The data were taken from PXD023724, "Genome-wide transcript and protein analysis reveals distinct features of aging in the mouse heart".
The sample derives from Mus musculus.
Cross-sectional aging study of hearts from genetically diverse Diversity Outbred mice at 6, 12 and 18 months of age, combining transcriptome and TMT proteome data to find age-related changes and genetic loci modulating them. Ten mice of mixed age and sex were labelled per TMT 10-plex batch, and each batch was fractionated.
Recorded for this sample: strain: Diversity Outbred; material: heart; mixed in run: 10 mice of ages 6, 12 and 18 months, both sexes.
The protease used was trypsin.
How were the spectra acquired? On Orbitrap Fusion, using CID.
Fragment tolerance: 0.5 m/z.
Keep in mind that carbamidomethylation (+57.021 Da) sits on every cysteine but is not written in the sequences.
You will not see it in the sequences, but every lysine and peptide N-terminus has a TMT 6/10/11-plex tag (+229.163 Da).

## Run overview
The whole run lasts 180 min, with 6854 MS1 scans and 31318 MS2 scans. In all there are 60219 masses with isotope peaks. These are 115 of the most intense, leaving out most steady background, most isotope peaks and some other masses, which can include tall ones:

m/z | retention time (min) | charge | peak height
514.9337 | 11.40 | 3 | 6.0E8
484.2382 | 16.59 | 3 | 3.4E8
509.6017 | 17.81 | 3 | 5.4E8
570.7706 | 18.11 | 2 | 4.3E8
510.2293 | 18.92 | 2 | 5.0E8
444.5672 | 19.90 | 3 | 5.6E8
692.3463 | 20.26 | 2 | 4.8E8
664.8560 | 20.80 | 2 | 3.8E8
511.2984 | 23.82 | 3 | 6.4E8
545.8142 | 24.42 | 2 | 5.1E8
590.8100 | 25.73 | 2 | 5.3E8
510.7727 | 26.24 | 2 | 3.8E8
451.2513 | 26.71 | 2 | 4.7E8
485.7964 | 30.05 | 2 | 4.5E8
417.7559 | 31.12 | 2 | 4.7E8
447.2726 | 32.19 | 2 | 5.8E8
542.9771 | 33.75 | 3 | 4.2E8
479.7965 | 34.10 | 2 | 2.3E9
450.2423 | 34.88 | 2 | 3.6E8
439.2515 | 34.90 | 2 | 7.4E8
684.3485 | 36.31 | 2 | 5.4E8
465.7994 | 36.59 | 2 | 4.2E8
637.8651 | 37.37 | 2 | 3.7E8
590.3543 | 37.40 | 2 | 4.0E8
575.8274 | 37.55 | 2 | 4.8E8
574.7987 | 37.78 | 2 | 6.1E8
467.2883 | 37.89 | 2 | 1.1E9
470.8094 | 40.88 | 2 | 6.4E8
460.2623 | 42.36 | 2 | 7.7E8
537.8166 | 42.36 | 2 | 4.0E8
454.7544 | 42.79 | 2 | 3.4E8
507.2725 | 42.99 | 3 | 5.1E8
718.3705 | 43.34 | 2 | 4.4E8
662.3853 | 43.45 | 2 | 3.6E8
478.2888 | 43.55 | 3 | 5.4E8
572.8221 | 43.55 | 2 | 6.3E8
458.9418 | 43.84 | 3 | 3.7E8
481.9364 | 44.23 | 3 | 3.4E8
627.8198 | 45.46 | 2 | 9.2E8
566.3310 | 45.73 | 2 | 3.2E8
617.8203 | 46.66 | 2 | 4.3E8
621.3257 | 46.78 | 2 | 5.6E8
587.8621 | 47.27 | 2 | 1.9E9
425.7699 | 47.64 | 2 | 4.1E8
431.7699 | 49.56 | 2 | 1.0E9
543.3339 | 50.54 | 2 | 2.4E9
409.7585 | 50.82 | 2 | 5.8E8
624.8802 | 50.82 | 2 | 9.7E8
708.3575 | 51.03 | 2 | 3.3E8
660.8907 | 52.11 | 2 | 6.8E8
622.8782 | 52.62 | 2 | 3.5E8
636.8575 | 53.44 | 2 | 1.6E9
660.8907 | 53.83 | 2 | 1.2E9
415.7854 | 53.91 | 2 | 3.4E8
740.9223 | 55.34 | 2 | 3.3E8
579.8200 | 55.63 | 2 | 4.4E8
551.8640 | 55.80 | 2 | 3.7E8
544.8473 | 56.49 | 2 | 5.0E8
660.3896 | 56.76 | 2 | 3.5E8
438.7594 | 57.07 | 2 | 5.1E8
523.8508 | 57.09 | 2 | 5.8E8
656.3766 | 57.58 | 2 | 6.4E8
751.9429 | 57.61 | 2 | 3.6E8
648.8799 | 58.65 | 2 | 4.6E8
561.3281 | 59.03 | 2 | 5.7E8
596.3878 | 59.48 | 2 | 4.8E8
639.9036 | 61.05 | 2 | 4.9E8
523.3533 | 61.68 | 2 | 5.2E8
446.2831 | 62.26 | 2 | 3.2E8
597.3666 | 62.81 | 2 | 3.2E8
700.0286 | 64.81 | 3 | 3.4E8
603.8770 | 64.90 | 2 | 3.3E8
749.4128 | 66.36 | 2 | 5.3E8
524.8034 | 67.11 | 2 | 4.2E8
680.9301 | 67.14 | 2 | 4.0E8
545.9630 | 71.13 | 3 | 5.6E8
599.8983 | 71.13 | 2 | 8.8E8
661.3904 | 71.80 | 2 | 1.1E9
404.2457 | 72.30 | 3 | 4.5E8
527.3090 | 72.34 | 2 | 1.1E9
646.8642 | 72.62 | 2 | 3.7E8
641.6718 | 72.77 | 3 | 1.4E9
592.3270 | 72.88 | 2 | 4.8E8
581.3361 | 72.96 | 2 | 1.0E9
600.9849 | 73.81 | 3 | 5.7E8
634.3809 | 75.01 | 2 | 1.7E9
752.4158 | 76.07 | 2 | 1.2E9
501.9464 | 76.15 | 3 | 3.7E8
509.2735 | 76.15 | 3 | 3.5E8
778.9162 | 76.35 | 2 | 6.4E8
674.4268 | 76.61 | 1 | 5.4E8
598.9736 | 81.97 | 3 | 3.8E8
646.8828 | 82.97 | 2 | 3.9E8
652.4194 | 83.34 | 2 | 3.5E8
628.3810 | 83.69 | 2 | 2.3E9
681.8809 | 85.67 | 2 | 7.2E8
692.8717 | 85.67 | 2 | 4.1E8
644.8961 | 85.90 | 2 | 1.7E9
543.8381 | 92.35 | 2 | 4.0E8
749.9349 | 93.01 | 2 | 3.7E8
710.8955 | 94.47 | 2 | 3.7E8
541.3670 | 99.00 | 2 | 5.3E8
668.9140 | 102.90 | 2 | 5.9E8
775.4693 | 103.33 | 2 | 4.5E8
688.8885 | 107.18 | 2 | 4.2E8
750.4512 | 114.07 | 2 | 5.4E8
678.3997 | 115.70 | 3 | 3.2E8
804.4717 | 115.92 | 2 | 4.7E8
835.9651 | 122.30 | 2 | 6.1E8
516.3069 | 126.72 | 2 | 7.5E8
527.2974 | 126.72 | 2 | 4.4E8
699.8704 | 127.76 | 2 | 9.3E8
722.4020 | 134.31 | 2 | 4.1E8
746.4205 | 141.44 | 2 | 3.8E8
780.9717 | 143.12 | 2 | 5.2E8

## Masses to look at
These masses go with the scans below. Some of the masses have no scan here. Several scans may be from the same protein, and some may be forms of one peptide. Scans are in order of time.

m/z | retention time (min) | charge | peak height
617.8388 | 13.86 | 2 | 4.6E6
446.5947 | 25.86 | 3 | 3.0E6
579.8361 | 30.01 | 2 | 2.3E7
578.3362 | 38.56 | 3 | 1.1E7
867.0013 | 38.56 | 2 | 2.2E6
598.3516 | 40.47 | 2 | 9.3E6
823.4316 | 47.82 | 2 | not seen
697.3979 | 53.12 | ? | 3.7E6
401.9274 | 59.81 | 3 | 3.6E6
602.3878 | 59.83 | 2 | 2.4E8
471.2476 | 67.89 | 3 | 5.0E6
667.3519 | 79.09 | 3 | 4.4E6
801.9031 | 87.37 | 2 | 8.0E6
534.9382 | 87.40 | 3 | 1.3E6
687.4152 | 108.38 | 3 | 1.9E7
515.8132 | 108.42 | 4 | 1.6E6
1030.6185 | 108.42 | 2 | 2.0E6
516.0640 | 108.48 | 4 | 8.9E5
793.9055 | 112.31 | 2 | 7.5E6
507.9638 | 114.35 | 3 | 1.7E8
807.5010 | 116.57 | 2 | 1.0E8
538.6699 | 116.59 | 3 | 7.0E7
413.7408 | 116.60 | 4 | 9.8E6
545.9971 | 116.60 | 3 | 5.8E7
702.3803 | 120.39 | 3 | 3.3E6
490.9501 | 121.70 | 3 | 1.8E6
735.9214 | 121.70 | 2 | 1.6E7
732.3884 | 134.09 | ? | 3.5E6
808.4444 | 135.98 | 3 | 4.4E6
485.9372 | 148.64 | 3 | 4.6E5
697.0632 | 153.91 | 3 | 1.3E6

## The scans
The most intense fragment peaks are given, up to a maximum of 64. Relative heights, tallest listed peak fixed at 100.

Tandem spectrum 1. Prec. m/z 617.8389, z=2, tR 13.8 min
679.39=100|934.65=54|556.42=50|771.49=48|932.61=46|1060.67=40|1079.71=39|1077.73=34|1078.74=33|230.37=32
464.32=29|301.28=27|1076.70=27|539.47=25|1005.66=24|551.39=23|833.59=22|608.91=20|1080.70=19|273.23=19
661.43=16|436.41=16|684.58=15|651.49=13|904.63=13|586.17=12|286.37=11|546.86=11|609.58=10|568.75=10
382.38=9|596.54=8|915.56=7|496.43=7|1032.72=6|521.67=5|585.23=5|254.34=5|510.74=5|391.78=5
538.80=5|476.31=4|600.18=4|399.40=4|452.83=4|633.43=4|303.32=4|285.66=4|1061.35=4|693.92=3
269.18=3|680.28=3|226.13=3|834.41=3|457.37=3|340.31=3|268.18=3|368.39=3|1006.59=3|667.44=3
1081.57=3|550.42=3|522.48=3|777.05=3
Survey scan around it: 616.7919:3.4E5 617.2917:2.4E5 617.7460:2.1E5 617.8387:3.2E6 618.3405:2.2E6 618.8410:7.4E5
ID: AYSQPGVQR
Probability correct: 0.99
Also possible: -
Source protein: BAG family molecular chaperone regulator 3 (Bag3, Q9JLV1)
What each peak is: 303.32 = y2, 230.37 = y4(2+), 556.42 = y5, 684.58 = y6, 771.49 = y7, 934.65 = y8, 301.28 = b1, 464.32 = b2, 551.39 = b3, 679.39 = b4, 833.59 = b6, 932.61 = b7, 1060.67 = b8, 539.47 = y5-NH3, 667.44 = y6-NH3, 661.43 = b4-H2O, 915.56 = b7-NH3, 273.23 = a1, 436.41 = a2, 651.49 = a4, 904.63 = a7, 1032.72 = a8, 608.91 = p-H2O(2+), 680.28 = b4 iso1, 834.41 = b6 iso1

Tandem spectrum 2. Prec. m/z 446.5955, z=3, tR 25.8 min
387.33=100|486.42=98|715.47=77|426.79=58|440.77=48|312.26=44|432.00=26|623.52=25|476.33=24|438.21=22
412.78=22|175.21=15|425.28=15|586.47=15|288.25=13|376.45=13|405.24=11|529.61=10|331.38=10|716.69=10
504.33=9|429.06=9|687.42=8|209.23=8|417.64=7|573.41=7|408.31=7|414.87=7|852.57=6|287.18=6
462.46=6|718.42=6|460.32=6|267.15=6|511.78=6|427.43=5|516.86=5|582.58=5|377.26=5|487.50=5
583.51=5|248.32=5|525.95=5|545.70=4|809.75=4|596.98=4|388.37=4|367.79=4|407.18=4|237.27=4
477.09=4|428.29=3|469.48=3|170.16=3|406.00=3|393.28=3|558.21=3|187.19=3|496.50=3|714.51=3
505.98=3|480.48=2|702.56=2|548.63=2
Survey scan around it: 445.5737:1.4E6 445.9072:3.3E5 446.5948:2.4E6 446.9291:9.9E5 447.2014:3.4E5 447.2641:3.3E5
ID: TPTGEHVVLR
Probability correct: 0.99
Also possible: -
Source protein: FAD-dependent oxidoreductase domain-containing protein 1 (Foxred1, Q3TQB2)
What each peak is: 175.21 = y1, 288.25 = y2, 387.33 = y3, 486.42 = y4, 623.52 = y5, 312.26 = y5(2+), 405.24 = y7(2+), 504.33 = y9(2+), 331.38 = b1, 586.47 = b4, 715.47 = b5, 852.57 = b6, 426.79 = b6(2+), 476.33 = b7(2+), 525.95 = b8(2+), 582.58 = b9(2+), 440.77 = p-H2O(3+), 388.37 = y3 iso1, 487.50 = y4 iso1

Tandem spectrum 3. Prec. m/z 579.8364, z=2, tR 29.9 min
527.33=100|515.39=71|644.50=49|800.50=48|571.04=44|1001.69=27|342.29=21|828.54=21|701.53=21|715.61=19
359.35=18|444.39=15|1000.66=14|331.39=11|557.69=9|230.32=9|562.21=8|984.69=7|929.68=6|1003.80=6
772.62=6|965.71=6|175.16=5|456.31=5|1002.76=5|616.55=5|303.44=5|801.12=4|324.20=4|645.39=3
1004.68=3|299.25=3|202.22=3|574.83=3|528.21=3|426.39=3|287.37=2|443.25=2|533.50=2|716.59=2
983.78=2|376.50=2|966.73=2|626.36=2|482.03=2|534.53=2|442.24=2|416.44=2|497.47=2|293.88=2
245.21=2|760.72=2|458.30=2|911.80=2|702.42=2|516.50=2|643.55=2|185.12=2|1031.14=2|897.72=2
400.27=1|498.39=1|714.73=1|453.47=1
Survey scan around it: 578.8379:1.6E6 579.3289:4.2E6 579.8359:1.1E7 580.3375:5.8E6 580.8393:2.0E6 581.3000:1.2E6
ID: TLAEGVPSR
Probability correct: 0.99
Also possible: -
Source protein: Immunoglobulin kappa variable 12-44 (Igkv12-44, A0A140T8M2)
What each peak is: 175.16 = y1, 359.35 = y3, 515.39 = y5, 715.61 = y7, 828.54 = y8, 331.39 = b1, 444.39 = b2, 701.53 = b5, 800.50 = b6, 984.69 = b8, 342.29 = y3-NH3, 426.39 = b2-H2O, 303.44 = a1, 416.44 = a2, 616.55 = a4, 772.62 = a6, 644.50 = y6 or b4, 571.04 = p-H2O(2+), 516.50 = y5 iso1, 702.42 = b5 iso1, 716.59 = y7 iso1

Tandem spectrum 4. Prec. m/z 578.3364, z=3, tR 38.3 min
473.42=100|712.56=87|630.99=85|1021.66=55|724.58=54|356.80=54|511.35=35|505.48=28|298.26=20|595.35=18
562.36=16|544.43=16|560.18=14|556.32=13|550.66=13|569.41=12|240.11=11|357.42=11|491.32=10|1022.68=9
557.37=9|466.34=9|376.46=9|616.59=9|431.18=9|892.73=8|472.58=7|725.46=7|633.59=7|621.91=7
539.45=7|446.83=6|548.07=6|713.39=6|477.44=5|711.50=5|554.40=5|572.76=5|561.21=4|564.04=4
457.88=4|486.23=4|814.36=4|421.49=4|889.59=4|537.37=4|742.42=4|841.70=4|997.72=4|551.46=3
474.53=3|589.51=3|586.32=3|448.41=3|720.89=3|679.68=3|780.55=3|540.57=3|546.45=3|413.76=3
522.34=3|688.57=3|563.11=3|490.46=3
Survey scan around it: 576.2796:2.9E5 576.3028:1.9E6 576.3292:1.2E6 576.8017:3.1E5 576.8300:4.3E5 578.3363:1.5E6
ID: AAPSPAPAEPAAPK
Probability correct: 0.99
Also possible: -
Source protein: BAG family molecular chaperone regulator 3 (Bag3, Q9JLV1)
What each peak is: 376.46 = y1, 473.42 = y2, 544.43 = y3, 712.56 = y5, 356.80 = y5(2+), 841.70 = y6, 505.48 = y8(2+), 589.51 = y10(2+), 556.32 = b4, 724.58 = b6, 892.73 = b8, 446.83 = b8(2+), 1021.66 = b9, 511.35 = b9(2+), 560.18 = b10(2+), 595.35 = b11(2+), 630.99 = b12(2+), 474.53 = y2 iso1, 713.39 = y5 iso1, 725.46 = b6 iso1, 1022.68 = b9 iso1

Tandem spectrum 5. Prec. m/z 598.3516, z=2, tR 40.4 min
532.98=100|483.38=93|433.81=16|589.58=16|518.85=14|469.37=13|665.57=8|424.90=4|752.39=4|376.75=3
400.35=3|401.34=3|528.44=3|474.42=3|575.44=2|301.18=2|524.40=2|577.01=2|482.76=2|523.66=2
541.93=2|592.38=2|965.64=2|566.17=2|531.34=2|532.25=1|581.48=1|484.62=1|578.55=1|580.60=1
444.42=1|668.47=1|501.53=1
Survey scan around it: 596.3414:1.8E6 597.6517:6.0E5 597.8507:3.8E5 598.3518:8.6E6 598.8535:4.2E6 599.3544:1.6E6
ID: AVQHSNVVI
Probability correct: 0.99
Also possible: -
Source protein: NADH dehydrogenase [ubiquinone] 1 alpha subcomplex subunit 9, mitochondrial (Ndufa9, Q9DC69)
What each peak is: 301.18 = b1, 400.35 = b2, 528.44 = b3, 665.57 = b4, 752.39 = b5, 376.75 = b5(2+), 433.81 = b6(2+), 965.64 = b7, 483.38 = b7(2+), 532.98 = b8(2+), 424.90 = b6-H2O(2+), 589.58 = p-H2O(2+)

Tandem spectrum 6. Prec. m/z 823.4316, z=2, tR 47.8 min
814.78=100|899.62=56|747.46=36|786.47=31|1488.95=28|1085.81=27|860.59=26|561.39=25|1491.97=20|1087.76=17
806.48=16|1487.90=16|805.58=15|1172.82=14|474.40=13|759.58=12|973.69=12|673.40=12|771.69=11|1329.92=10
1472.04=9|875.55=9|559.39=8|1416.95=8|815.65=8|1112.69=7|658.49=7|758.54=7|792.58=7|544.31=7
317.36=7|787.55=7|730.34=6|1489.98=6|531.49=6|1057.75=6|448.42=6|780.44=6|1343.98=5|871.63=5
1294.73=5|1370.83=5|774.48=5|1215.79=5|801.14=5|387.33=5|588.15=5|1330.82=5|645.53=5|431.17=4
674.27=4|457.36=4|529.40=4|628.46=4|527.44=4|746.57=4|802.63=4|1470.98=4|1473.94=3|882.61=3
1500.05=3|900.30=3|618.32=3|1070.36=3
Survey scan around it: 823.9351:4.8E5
ID: SNQNLLWSGNQR
Probability correct: 0.99
Also possible: -
Source protein: Immunoglobulin kappa variable 8-16 (Igkv8-16, A0A0G2JDG9)
What each peak is: 474.40 = y4, 561.39 = y5, 747.46 = y6, 860.59 = y7, 973.69 = y8, 1087.76 = y9, 1215.79 = y10, 1329.92 = y11, 317.36 = b1, 559.39 = b3, 673.40 = b4, 786.47 = b5, 899.62 = b6, 1085.81 = b7, 1172.82 = b8, 1343.98 = b10, 1472.04 = b11, 457.36 = y4-NH3, 882.61 = b6-NH3, 531.49 = a3, 645.53 = a4, 758.54 = a5, 871.63 = a6, 1057.75 = a7, 814.78 = p-H2O(2+), 674.27 = b4 iso1, 787.55 = b5 iso1, 1330.82 = y11 iso1

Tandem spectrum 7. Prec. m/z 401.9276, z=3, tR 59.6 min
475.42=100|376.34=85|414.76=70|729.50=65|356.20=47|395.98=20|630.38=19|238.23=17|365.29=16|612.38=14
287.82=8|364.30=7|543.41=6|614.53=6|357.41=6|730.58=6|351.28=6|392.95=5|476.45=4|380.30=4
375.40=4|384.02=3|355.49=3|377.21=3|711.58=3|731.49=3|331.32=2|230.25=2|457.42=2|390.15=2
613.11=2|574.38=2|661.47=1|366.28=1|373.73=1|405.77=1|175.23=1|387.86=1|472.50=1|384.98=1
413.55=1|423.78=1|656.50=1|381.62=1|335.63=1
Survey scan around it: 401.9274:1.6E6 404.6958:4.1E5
ID: EIASVVK
Probability correct: 0.99
Also possible: -
Source protein: Aspartate aminotransferase, mitochondrial (Got2, P05202)
What each peak is: 376.34 = y1, 475.42 = y2, 238.23 = y2(2+), 287.82 = y3(2+), 661.47 = y4, 543.41 = b3, 630.38 = b4, 729.50 = b5, 365.29 = b5(2+), 414.76 = b6(2+), 612.38 = b4-H2O, 711.58 = b5-H2O, 356.20 = b5-H2O(2+), 395.98 = p-H2O(3+), 377.21 = y1 iso1, 476.45 = y2 iso1, 730.58 = b5 iso1

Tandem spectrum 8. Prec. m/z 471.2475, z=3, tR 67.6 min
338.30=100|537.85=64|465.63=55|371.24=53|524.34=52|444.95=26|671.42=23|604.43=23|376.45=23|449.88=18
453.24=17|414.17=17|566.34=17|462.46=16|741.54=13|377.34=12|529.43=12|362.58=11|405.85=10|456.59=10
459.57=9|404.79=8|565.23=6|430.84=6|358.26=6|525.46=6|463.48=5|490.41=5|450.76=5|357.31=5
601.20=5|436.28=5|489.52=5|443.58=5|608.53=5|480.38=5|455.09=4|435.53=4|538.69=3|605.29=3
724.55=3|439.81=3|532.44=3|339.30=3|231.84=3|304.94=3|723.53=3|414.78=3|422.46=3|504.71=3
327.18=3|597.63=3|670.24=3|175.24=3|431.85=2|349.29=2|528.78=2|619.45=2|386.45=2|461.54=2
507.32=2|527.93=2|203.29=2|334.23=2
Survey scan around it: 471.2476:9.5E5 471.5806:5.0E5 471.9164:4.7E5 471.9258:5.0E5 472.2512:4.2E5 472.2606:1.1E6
ID: FLNHFAN(deam)YR
Probability correct: 0.99
Also possible: -
Source protein: NADH dehydrogenase [ubiquinone] 1 alpha subcomplex subunit 9, mitochondrial (Ndufa9, Q9DC69)
What each peak is: 175.24 = y1, 338.30 = y2, 453.24 = y3, 524.34 = y4, 671.42 = y5, 404.79 = y6(2+), 490.41 = b2, 604.43 = b3, 741.54 = b4, 371.24 = b4(2+), 444.95 = b5(2+), 480.38 = b6(2+), 537.85 = b7(2+), 723.53 = b4-H2O, 349.29 = a1, 462.46 = a2, 465.63 = p-H2O(3+), 525.46 = y4 iso1, 605.29 = b3 iso1

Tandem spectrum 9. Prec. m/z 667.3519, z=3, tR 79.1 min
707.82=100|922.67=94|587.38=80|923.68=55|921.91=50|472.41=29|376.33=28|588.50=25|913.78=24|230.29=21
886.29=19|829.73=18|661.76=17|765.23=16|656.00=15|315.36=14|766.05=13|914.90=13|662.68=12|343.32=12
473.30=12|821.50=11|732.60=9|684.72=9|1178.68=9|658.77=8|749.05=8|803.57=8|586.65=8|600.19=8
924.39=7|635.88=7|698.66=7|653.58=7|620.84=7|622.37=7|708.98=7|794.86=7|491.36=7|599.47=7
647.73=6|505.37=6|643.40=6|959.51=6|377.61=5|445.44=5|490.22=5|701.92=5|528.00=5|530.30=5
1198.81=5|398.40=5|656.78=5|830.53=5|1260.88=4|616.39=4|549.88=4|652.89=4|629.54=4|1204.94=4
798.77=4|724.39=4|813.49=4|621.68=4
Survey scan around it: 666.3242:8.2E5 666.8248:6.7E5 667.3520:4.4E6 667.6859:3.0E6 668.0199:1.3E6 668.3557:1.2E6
ID: none found

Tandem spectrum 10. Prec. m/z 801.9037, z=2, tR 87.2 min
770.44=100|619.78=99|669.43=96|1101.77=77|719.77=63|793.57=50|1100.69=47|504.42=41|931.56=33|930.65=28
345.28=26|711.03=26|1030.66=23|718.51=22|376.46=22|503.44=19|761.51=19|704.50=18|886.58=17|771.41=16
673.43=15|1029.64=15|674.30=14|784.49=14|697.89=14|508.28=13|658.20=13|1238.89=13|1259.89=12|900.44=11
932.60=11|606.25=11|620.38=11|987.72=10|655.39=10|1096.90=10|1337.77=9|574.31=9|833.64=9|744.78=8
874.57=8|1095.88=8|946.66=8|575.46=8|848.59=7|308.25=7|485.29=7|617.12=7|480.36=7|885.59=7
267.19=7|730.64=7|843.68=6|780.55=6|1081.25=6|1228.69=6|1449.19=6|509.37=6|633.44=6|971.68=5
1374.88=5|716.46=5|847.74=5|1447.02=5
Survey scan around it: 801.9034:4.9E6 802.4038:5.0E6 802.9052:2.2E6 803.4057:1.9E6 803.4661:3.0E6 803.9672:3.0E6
ID: DYPLPDVAHVTM(ox)
Probability correct: 0.99
Also possible: -
Source protein: Cytochrome c oxidase subunit 4 isoform 1, mitochondrial (Cox4i1, P19783)
What each peak is: 267.19 = y2, 503.44 = y4, 574.31 = y5, 673.43 = y6, 885.59 = y8, 345.28 = b1, 508.28 = b2, 718.51 = b4, 930.65 = b6, 1029.64 = b7, 1100.69 = b8, 619.78 = b9(2+), 719.77 = b11(2+), 485.29 = y4-H2O, 655.39 = y6-H2O, 480.36 = a2, 509.37 = b2 iso1

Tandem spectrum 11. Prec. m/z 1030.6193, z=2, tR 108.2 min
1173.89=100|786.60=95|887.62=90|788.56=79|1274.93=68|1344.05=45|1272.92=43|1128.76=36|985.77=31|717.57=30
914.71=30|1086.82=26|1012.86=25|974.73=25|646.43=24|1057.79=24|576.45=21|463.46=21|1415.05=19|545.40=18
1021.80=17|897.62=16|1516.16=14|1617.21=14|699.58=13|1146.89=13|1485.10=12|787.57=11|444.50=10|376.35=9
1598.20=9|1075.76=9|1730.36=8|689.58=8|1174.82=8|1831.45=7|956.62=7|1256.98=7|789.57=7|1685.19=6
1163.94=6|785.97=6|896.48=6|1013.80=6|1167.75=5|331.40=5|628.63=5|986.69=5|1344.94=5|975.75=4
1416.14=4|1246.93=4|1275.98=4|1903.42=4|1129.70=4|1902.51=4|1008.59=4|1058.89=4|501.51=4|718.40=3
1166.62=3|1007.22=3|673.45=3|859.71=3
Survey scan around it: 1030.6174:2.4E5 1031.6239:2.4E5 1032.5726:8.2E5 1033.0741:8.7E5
ID: TLTTAAVSTAQPILSK
Probability correct: 0.99
Also possible: -
Source protein: Perilipin-3 (Plin3, Q9DBG5)
What each peak is: 376.35 = y1, 463.46 = y2, 576.45 = y3, 786.60 = y5, 914.71 = y6, 985.77 = y7, 1086.82 = y8, 1173.89 = y9, 1272.92 = y10, 1344.05 = y11, 1415.05 = y12, 1516.16 = y13, 1617.21 = y14, 1730.36 = y15, 331.40 = b1, 444.50 = b2, 545.40 = b3, 646.43 = b4, 717.57 = b5, 788.56 = b6, 887.62 = b7, 974.73 = b8, 1075.76 = b9, 1146.89 = b10, 1274.93 = b11, 1485.10 = b13, 1598.20 = b14, 1685.19 = b15, 897.62 = y6-NH3, 628.63 = b4-H2O, 699.58 = b5-H2O, 956.62 = b8-H2O, 1057.79 = b9-H2O, 1128.76 = b10-H2O, 1256.98 = b11-H2O, 859.71 = a7, 1246.93 = a11, 1021.80 = p-H2O(2+), 718.40 = b5 iso1, 787.57 = y5 iso1, 789.57 = b6 iso1, 975.75 = b8 iso1, 986.69 = y7 iso1, 1058.89 = b9-H2O iso1, 1129.70 = b10-H2O iso1, 1174.82 = y9 iso1, 1275.98 = b11 iso1, 1344.94 = y11 iso1, 1416.14 = y12 iso1

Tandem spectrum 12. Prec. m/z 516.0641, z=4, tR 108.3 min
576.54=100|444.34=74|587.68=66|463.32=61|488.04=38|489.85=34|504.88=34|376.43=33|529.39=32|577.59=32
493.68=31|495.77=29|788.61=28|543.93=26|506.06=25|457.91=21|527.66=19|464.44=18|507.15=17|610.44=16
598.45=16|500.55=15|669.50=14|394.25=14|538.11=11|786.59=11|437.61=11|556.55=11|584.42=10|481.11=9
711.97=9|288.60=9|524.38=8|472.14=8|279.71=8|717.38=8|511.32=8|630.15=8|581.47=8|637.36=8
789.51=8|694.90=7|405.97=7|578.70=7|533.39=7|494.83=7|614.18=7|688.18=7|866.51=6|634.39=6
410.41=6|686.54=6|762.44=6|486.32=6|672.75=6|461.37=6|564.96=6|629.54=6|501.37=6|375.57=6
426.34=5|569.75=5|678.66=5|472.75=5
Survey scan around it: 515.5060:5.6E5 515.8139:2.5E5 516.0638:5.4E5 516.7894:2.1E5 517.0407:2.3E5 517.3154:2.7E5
ID: TLTTAAVSTAQPILSK at M+1
Probability correct: 0.99
Also possible: -
Source protein: Perilipin-3 (Plin3, Q9DBG5)
What each peak is: 376.43 = y1, 463.32 = y2, 576.54 = y3, 786.59 = y5, 457.91 = y6(2+), 493.68 = y7(2+), 543.93 = y8(2+), 587.68 = y9(2+), 444.34 = b2, 788.61 = b6, 488.04 = b8(2+), 686.54 = b12(2+), 529.39 = b9-H2O(2+), 564.96 = b10-H2O(2+), 464.44 = y2 iso1, 577.59 = y3 iso1, 789.51 = b6 iso1

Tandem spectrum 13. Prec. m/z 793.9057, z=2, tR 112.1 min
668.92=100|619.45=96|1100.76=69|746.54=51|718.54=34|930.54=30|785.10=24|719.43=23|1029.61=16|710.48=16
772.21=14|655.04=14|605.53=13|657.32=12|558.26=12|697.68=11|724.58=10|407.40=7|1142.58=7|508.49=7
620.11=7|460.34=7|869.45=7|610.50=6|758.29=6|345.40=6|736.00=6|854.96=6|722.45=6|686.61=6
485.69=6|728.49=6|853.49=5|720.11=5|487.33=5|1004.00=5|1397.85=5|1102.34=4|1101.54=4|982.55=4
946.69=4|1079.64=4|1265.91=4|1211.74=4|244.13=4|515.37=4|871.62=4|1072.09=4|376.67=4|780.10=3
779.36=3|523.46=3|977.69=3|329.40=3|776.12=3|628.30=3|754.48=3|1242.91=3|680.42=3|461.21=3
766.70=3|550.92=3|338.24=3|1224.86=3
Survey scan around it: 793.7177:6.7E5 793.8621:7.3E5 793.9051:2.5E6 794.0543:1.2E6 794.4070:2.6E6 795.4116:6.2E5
Against scan 10, the neutral mass is about 16.00 Da lighter. Shared peaks include that scan's b1, b2, b4, b6, b7, b8 and b9(2+). Shifted by that mass: scan 10's y4 to 487.33, y5 to 558.26, y6 to 657.32, y8 to 869.45.
ID: DYPLPDVAHVTM
Probability correct: 0.99
Also possible: -
Source protein: Cytochrome c oxidase subunit 4 isoform 1, mitochondrial (Cox4i1, P19783)
What each peak is: 487.33 = y4, 558.26 = y5, 657.32 = y6, 329.40 = y6(2+), 772.21 = y7, 869.45 = y8, 982.55 = y9, 1079.64 = y10, 345.40 = b1, 508.49 = b2, 605.53 = b3, 718.54 = b4, 930.54 = b6, 1029.61 = b7, 1100.76 = b8, 619.45 = b9(2+), 668.92 = b10(2+), 754.48 = y7-H2O, 710.48 = b11-H2O(2+), 785.10 = p-H2O(2+)

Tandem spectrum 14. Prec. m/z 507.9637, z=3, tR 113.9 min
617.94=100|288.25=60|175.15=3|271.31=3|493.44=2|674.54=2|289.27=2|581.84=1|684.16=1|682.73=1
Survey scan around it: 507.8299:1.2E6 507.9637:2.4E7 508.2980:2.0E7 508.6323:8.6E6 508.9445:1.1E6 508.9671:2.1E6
ID: IAATILTSPDLR, carrying a sodium ion in place of a proton (+21.982 Da) at an undetermined site
Probability correct: 0.40
Also possible: -
Source protein: Aspartate aminotransferase, mitochondrial (Got2, P05202), if the peptide is right
What each peak is: 175.15 = y1, 288.25 = y2, 617.94 = b10(2+), 271.31 = y2-NH3

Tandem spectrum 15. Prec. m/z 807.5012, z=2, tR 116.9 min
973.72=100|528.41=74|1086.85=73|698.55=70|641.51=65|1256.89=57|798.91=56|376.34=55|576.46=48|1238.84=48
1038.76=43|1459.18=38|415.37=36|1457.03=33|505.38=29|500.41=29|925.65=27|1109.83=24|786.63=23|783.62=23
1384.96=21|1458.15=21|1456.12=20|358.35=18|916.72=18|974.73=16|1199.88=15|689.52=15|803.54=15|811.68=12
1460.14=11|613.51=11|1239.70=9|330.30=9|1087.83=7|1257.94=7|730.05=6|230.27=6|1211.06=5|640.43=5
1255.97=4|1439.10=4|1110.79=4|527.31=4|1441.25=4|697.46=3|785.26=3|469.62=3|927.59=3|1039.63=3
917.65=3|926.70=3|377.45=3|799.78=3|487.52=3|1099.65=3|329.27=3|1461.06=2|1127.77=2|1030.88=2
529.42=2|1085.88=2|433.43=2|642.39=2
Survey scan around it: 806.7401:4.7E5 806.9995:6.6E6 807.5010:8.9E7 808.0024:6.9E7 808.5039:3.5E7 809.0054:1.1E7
ID: QGLLGINIAEK
Probability correct: 0.99
Also possible: -
Source protein: Long-chain specific acyl-CoA dehydrogenase, mitochondrial (Acadl, P51174)
What each peak is: 376.34 = y1, 505.38 = y2, 576.46 = y3, 689.52 = y4, 803.54 = y5, 916.72 = y6, 973.72 = y7, 1086.85 = y8, 1199.88 = y9, 1256.89 = y10, 358.35 = b1, 415.37 = b2, 528.41 = b3, 641.51 = b4, 698.55 = b5, 811.68 = b6, 925.65 = b7, 1038.76 = b8, 1109.83 = b9, 1238.84 = b10, 786.63 = y5-NH3, 330.30 = a1, 500.41 = a3, 613.51 = a4, 783.62 = a6, 798.91 = p-H2O(2+), 377.45 = y1 iso1, 529.42 = b3 iso1, 642.39 = b4 iso1, 917.65 = y6 iso1, 926.70 = b7 iso1, 974.73 = y7 iso1, 1039.63 = b8 iso1, 1087.83 = y8 iso1, 1110.79 = b9 iso1, 1239.70 = b10 iso1, 1257.94 = y10 iso1

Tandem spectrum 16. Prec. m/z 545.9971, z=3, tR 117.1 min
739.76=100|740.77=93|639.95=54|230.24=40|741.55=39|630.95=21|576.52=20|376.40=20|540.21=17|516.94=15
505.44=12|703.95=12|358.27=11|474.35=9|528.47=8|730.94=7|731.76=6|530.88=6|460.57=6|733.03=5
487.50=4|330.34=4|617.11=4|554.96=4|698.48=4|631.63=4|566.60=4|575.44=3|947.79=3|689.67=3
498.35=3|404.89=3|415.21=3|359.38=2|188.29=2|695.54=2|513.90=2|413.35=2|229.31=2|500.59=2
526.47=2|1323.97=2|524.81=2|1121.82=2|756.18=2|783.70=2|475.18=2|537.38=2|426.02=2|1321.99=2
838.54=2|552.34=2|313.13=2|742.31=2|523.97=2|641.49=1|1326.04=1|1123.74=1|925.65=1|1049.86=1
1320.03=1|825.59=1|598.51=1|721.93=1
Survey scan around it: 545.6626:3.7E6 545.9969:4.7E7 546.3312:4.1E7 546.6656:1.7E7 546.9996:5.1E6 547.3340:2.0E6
ID: no peptide assigned

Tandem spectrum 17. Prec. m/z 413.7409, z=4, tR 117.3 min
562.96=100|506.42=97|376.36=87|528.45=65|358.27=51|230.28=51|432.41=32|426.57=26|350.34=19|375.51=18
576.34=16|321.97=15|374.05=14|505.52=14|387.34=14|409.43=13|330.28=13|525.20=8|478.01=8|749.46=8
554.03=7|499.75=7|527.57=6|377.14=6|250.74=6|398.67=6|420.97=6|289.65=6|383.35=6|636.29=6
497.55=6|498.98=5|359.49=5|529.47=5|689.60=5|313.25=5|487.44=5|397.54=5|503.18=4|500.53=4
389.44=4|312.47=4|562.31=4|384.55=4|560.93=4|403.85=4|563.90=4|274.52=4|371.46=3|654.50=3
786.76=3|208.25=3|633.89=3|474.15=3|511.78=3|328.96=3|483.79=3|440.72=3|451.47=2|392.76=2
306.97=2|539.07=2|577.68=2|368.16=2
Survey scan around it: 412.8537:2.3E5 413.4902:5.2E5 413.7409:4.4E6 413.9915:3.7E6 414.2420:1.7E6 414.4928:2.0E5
ID: none found

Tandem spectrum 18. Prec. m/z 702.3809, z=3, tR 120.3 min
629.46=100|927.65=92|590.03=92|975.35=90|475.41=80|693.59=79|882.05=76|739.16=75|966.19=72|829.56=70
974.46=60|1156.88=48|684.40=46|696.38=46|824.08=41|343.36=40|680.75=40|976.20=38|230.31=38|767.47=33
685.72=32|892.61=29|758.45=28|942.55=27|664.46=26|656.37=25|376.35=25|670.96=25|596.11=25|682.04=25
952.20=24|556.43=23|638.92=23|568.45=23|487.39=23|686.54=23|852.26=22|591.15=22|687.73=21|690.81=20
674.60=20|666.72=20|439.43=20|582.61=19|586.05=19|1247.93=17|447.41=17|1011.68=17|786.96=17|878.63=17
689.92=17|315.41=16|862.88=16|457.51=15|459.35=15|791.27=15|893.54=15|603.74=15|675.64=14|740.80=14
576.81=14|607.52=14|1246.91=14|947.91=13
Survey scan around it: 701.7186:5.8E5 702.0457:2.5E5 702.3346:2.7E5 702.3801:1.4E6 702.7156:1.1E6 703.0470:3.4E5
ID: IGGVQQDTILAEGLHFR with a sodium ion in place of a proton (+21.982 Da); the site is not settled
Probability correct: 0.90
Also possible: -
Source protein: Prohibitin-2 (Phb2, O35129)
What each peak is: 459.35 = y3, 230.31 = y3(2+), 629.46 = y5, 758.45 = y6, 829.56 = y7, 942.55 = y8, 1156.88 = y10, 882.05 = y16(2+), 343.36 = b1, 457.51 = b3, 556.43 = b4, 684.40 = b5, 582.61 = b9(2+), 674.60 = b11(2+), 739.16 = b12(2+), 767.47 = b13(2+), 824.08 = b14(2+), 892.61 = b15(2+), 966.19 = b16(2+), 439.43 = b3-H2O, 315.41 = y5(2+) or a1, 696.38 = p-H2O(3+)

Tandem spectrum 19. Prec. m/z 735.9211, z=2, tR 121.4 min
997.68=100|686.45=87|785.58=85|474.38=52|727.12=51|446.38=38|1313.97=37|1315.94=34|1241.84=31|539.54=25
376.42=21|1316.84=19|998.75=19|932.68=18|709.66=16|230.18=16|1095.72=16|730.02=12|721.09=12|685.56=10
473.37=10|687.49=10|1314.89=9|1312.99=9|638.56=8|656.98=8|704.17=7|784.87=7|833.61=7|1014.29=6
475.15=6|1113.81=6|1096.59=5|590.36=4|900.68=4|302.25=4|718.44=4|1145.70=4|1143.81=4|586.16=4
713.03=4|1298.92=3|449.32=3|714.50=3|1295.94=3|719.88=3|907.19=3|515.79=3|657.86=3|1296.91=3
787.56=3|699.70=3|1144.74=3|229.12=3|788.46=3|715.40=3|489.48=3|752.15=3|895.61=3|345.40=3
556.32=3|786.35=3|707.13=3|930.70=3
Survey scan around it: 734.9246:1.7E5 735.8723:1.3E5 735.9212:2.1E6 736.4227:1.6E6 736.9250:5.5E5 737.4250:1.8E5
ID: PFPDFVYK
Probability correct: 0.99
Also possible: -
Source protein: Dihydropyrimidinase-related protein 2 (Dpysl2, O08553)
What each peak is: 376.42 = y1, 539.54 = y2, 638.56 = y3, 785.58 = y4, 900.68 = y5, 997.68 = y6, 474.38 = b2, 686.45 = b4, 833.61 = b5, 932.68 = b6, 1095.72 = b7, 446.38 = a2, 727.12 = p-H2O(2+), 687.49 = b4 iso1, 998.75 = y6 iso1, 1096.59 = b7 iso1

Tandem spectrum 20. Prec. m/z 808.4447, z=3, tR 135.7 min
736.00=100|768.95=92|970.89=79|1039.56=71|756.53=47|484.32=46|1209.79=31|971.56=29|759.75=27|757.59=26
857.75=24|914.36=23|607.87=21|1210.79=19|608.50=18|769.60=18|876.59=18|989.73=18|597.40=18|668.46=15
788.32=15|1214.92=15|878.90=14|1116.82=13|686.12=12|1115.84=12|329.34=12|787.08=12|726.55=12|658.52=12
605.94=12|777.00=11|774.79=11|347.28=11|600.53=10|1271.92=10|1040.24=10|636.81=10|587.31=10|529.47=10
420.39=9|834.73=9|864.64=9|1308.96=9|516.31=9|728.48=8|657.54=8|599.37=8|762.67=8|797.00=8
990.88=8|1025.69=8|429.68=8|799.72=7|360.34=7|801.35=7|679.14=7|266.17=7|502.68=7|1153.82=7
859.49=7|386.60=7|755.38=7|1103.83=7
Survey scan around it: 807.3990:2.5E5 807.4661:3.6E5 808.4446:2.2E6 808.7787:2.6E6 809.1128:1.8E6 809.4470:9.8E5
ID: ISVAGVTSGNVGYLAHAIHQVT
Probability correct: 0.99
Also possible: -
Source protein: Aspartate aminotransferase, mitochondrial (Got2, P05202)
What each peak is: 347.28 = y3, 484.32 = y4, 597.40 = y5, 668.46 = y6, 876.59 = y8, 989.73 = y9, 1209.79 = y11, 1308.96 = y12, 834.73 = y16(2+), 529.47 = b3, 600.53 = b4, 657.54 = b5, 756.53 = b6, 857.75 = b7, 1115.84 = b10, 1214.92 = b11, 607.87 = b11(2+), 1271.92 = b12, 636.81 = b12(2+), 774.79 = b14(2+), 878.90 = b16(2+), 914.36 = b17(2+), 970.89 = b18(2+), 1039.56 = b19(2+), 736.00 = b20(3+), 768.95 = b21(3+), 859.49 = y8-NH3, 801.35 = b15-H2O(2+), 329.34 = y3-H2O or b5(2+), 757.59 = b6 iso1, 990.88 = y9 iso1, 1210.79 = y11 iso1

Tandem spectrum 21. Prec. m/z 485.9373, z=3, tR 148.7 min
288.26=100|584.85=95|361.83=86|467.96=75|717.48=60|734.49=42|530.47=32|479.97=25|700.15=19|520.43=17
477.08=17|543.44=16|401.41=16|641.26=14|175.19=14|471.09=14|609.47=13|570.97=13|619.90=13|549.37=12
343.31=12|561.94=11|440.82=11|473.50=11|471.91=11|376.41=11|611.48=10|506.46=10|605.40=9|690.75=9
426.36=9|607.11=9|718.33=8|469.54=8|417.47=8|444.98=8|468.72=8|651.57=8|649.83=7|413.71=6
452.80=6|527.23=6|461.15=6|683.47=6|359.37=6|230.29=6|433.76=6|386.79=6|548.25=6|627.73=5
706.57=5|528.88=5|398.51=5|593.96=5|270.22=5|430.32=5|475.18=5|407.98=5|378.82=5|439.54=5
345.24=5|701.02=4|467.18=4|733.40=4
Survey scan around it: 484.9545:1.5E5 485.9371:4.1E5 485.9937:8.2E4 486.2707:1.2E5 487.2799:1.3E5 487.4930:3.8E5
ID: no confident match

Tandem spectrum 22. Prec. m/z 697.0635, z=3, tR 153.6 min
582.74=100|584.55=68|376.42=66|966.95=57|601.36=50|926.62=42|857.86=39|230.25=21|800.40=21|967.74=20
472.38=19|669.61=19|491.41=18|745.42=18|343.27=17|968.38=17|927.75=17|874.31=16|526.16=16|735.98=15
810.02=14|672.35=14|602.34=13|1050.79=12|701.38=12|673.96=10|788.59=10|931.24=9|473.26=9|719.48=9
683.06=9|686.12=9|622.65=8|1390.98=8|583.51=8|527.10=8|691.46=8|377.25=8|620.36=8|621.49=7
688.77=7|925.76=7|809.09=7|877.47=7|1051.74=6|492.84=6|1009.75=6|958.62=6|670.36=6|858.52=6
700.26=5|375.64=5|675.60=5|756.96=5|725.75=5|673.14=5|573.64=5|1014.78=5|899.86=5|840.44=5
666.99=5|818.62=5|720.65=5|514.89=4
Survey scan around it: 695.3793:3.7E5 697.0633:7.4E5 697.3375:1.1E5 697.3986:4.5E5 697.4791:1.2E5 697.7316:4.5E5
ID: no confident match

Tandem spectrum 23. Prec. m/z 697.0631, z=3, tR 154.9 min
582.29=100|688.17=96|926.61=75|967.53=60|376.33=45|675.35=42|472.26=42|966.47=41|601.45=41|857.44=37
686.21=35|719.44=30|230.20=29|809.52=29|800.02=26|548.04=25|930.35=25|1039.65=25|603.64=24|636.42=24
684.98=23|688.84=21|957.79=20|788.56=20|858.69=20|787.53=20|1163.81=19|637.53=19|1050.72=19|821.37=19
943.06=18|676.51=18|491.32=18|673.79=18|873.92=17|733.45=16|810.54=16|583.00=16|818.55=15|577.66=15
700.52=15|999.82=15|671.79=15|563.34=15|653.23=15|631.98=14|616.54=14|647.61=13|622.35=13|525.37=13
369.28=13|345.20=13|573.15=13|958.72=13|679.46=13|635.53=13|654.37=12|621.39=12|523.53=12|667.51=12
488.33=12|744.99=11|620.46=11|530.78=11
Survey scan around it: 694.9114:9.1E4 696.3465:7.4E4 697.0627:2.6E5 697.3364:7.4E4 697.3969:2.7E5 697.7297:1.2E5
ID: unassigned

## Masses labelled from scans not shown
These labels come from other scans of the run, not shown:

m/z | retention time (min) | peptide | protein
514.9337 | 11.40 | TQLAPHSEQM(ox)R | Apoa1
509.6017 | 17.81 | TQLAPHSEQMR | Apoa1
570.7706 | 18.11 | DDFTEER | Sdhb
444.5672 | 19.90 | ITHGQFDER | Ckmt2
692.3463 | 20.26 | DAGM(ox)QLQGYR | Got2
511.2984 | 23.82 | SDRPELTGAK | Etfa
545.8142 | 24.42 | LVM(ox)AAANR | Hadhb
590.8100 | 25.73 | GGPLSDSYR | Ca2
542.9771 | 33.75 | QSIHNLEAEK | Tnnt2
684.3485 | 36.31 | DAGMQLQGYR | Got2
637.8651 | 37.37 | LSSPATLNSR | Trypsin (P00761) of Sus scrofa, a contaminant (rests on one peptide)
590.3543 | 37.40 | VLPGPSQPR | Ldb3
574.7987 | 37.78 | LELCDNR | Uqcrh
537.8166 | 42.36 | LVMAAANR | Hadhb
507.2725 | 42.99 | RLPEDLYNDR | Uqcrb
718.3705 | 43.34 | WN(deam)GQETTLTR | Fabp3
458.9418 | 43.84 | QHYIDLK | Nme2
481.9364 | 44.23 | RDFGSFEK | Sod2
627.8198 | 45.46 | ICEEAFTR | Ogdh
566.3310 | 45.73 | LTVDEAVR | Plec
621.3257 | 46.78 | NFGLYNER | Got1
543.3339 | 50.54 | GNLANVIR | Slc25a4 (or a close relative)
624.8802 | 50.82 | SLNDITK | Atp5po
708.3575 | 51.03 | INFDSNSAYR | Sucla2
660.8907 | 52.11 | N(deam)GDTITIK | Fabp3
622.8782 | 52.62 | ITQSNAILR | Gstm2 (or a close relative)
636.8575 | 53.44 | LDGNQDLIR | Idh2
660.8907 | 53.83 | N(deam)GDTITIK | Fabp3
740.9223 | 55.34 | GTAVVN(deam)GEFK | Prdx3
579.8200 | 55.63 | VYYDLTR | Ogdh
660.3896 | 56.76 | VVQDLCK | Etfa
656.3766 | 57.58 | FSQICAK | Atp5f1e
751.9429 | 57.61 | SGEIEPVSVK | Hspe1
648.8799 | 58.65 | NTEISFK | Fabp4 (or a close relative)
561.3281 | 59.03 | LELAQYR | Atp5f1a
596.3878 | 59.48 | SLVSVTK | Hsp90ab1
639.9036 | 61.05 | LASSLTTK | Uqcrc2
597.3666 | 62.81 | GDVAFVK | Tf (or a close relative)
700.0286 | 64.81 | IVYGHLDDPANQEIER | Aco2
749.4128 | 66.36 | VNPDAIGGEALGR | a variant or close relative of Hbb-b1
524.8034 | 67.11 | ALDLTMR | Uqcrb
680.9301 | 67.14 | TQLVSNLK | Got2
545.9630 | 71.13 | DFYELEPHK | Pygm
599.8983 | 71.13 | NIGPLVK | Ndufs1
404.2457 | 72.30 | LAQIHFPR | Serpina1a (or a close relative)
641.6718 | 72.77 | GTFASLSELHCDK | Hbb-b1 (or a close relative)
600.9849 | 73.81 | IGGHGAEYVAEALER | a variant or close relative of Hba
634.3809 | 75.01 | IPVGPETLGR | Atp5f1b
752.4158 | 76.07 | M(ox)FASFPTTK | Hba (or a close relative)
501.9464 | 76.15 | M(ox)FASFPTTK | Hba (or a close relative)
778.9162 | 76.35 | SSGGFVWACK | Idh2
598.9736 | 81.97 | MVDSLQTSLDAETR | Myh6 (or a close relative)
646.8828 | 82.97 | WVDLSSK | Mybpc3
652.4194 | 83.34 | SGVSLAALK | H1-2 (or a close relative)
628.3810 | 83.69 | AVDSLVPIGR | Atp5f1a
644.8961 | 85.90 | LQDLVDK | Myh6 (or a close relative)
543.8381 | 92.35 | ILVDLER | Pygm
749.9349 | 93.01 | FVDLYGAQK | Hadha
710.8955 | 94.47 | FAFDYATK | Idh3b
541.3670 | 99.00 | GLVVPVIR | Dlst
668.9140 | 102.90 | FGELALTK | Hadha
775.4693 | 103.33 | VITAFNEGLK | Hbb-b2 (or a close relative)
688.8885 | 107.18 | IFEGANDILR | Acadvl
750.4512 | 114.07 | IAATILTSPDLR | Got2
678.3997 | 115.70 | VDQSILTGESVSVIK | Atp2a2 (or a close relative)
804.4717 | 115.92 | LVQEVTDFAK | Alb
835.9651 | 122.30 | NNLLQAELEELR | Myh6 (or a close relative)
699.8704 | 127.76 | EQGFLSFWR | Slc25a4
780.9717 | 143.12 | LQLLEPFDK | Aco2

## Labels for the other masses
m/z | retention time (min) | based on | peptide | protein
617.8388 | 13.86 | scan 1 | AYSQPGVQR | Bag3
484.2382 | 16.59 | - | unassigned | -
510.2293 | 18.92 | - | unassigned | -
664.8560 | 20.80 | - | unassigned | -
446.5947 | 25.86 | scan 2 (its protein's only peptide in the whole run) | TPTGEHVVLR | Foxred1 (rests on one peptide)
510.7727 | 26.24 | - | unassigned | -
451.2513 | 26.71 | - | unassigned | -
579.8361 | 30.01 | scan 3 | TLAEGVPSR | Igkv12-44
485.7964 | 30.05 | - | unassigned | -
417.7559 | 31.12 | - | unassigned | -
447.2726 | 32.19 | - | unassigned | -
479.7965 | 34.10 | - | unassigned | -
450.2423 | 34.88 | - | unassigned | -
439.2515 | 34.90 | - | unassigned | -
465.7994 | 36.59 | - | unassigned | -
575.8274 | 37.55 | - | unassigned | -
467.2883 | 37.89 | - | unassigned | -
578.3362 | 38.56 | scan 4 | AAPSPAPAEPAAPK | Bag3
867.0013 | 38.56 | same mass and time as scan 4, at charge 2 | AAPSPAPAEPAAPK | Bag3
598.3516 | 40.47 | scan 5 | AVQHSNVVI | Ndufa9
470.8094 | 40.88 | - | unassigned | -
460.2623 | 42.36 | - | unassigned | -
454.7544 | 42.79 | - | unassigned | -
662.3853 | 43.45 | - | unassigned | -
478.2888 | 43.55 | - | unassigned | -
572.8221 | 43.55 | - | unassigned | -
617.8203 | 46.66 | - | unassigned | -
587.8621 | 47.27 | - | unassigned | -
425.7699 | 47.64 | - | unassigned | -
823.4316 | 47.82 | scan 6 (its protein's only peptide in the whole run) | SNQNLLWSGNQR | Igkv8-16 (rests on one peptide)
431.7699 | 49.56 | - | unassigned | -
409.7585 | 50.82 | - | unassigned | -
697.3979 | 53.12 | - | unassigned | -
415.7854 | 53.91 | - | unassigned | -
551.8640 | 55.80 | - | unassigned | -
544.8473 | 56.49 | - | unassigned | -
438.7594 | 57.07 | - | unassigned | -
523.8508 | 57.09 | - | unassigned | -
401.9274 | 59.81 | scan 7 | EIASVVK | Got2
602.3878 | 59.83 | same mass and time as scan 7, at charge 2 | EIASVVK | Got2
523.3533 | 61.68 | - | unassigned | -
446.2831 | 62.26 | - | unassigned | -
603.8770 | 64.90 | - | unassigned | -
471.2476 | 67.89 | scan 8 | FLNHFAN(deam)YR | Ndufa9
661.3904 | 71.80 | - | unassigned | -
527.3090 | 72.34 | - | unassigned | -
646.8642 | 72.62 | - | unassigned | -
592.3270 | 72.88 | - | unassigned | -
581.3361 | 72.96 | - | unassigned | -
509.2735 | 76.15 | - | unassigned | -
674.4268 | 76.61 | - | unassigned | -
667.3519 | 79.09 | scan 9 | unassigned | -
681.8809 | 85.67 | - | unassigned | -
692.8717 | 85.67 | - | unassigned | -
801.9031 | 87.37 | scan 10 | DYPLPDVAHVTM(ox) | Cox4i1
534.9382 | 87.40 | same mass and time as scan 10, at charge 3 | DYPLPDVAHVTM(ox) | Cox4i1
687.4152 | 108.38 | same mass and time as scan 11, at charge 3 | TLTTAAVSTAQPILSK | Plin3
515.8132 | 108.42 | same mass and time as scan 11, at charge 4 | TLTTAAVSTAQPILSK | Plin3
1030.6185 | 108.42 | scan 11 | TLTTAAVSTAQPILSK | Plin3
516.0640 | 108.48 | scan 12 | TLTTAAVSTAQPILSK at M+1 | Plin3
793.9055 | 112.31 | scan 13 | DYPLPDVAHVTM | Cox4i1
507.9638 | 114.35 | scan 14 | IAATILTSPDLR and a sodium ion in place of a proton (+21.982 Da), position not fixed by the fragments (only a guess) | Got2, if the peptide is right
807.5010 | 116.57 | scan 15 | QGLLGINIAEK | Acadl
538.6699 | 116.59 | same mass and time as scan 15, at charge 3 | QGLLGINIAEK | Acadl
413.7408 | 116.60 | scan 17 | unassigned | -
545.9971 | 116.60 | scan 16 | unassigned | -
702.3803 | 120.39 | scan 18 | IGGVQQDTILAEGLHFR, carrying a sodium ion in place of a proton (+21.982 Da) at an undetermined site | Phb2
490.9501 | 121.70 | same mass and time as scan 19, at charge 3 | PFPDFVYK | Dpysl2
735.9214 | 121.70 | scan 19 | PFPDFVYK | Dpysl2
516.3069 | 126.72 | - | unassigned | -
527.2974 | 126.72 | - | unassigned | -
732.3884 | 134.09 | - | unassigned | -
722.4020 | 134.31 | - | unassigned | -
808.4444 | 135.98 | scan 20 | ISVAGVTSGNVGYLAHAIHQVT | Got2
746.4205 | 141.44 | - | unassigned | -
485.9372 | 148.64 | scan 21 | unassigned | -
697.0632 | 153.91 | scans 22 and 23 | unassigned | -

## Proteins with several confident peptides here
- Scans 1 and 4: 2 peptides of BAG family molecular chaperone regulator 3 (Bag3, Q9JLV1). These scans cover residues 115-123 and 401-414 of its 577 residues.
- Scans 5 and 8: 2 peptides of NADH dehydrogenase [ubiquinone] 1 alpha subcomplex subunit 9, mitochondrial (Ndufa9, Q9DC69). These scans cover residues 119-127 and 213-221 of its 377 residues.
- Scans 7 and 20: 2 peptides of Aspartate aminotransferase, mitochondrial (Got2, P05202). These scans cover residues 228-234 and 408-429 of its 430 residues. Scan 14 may belong here too.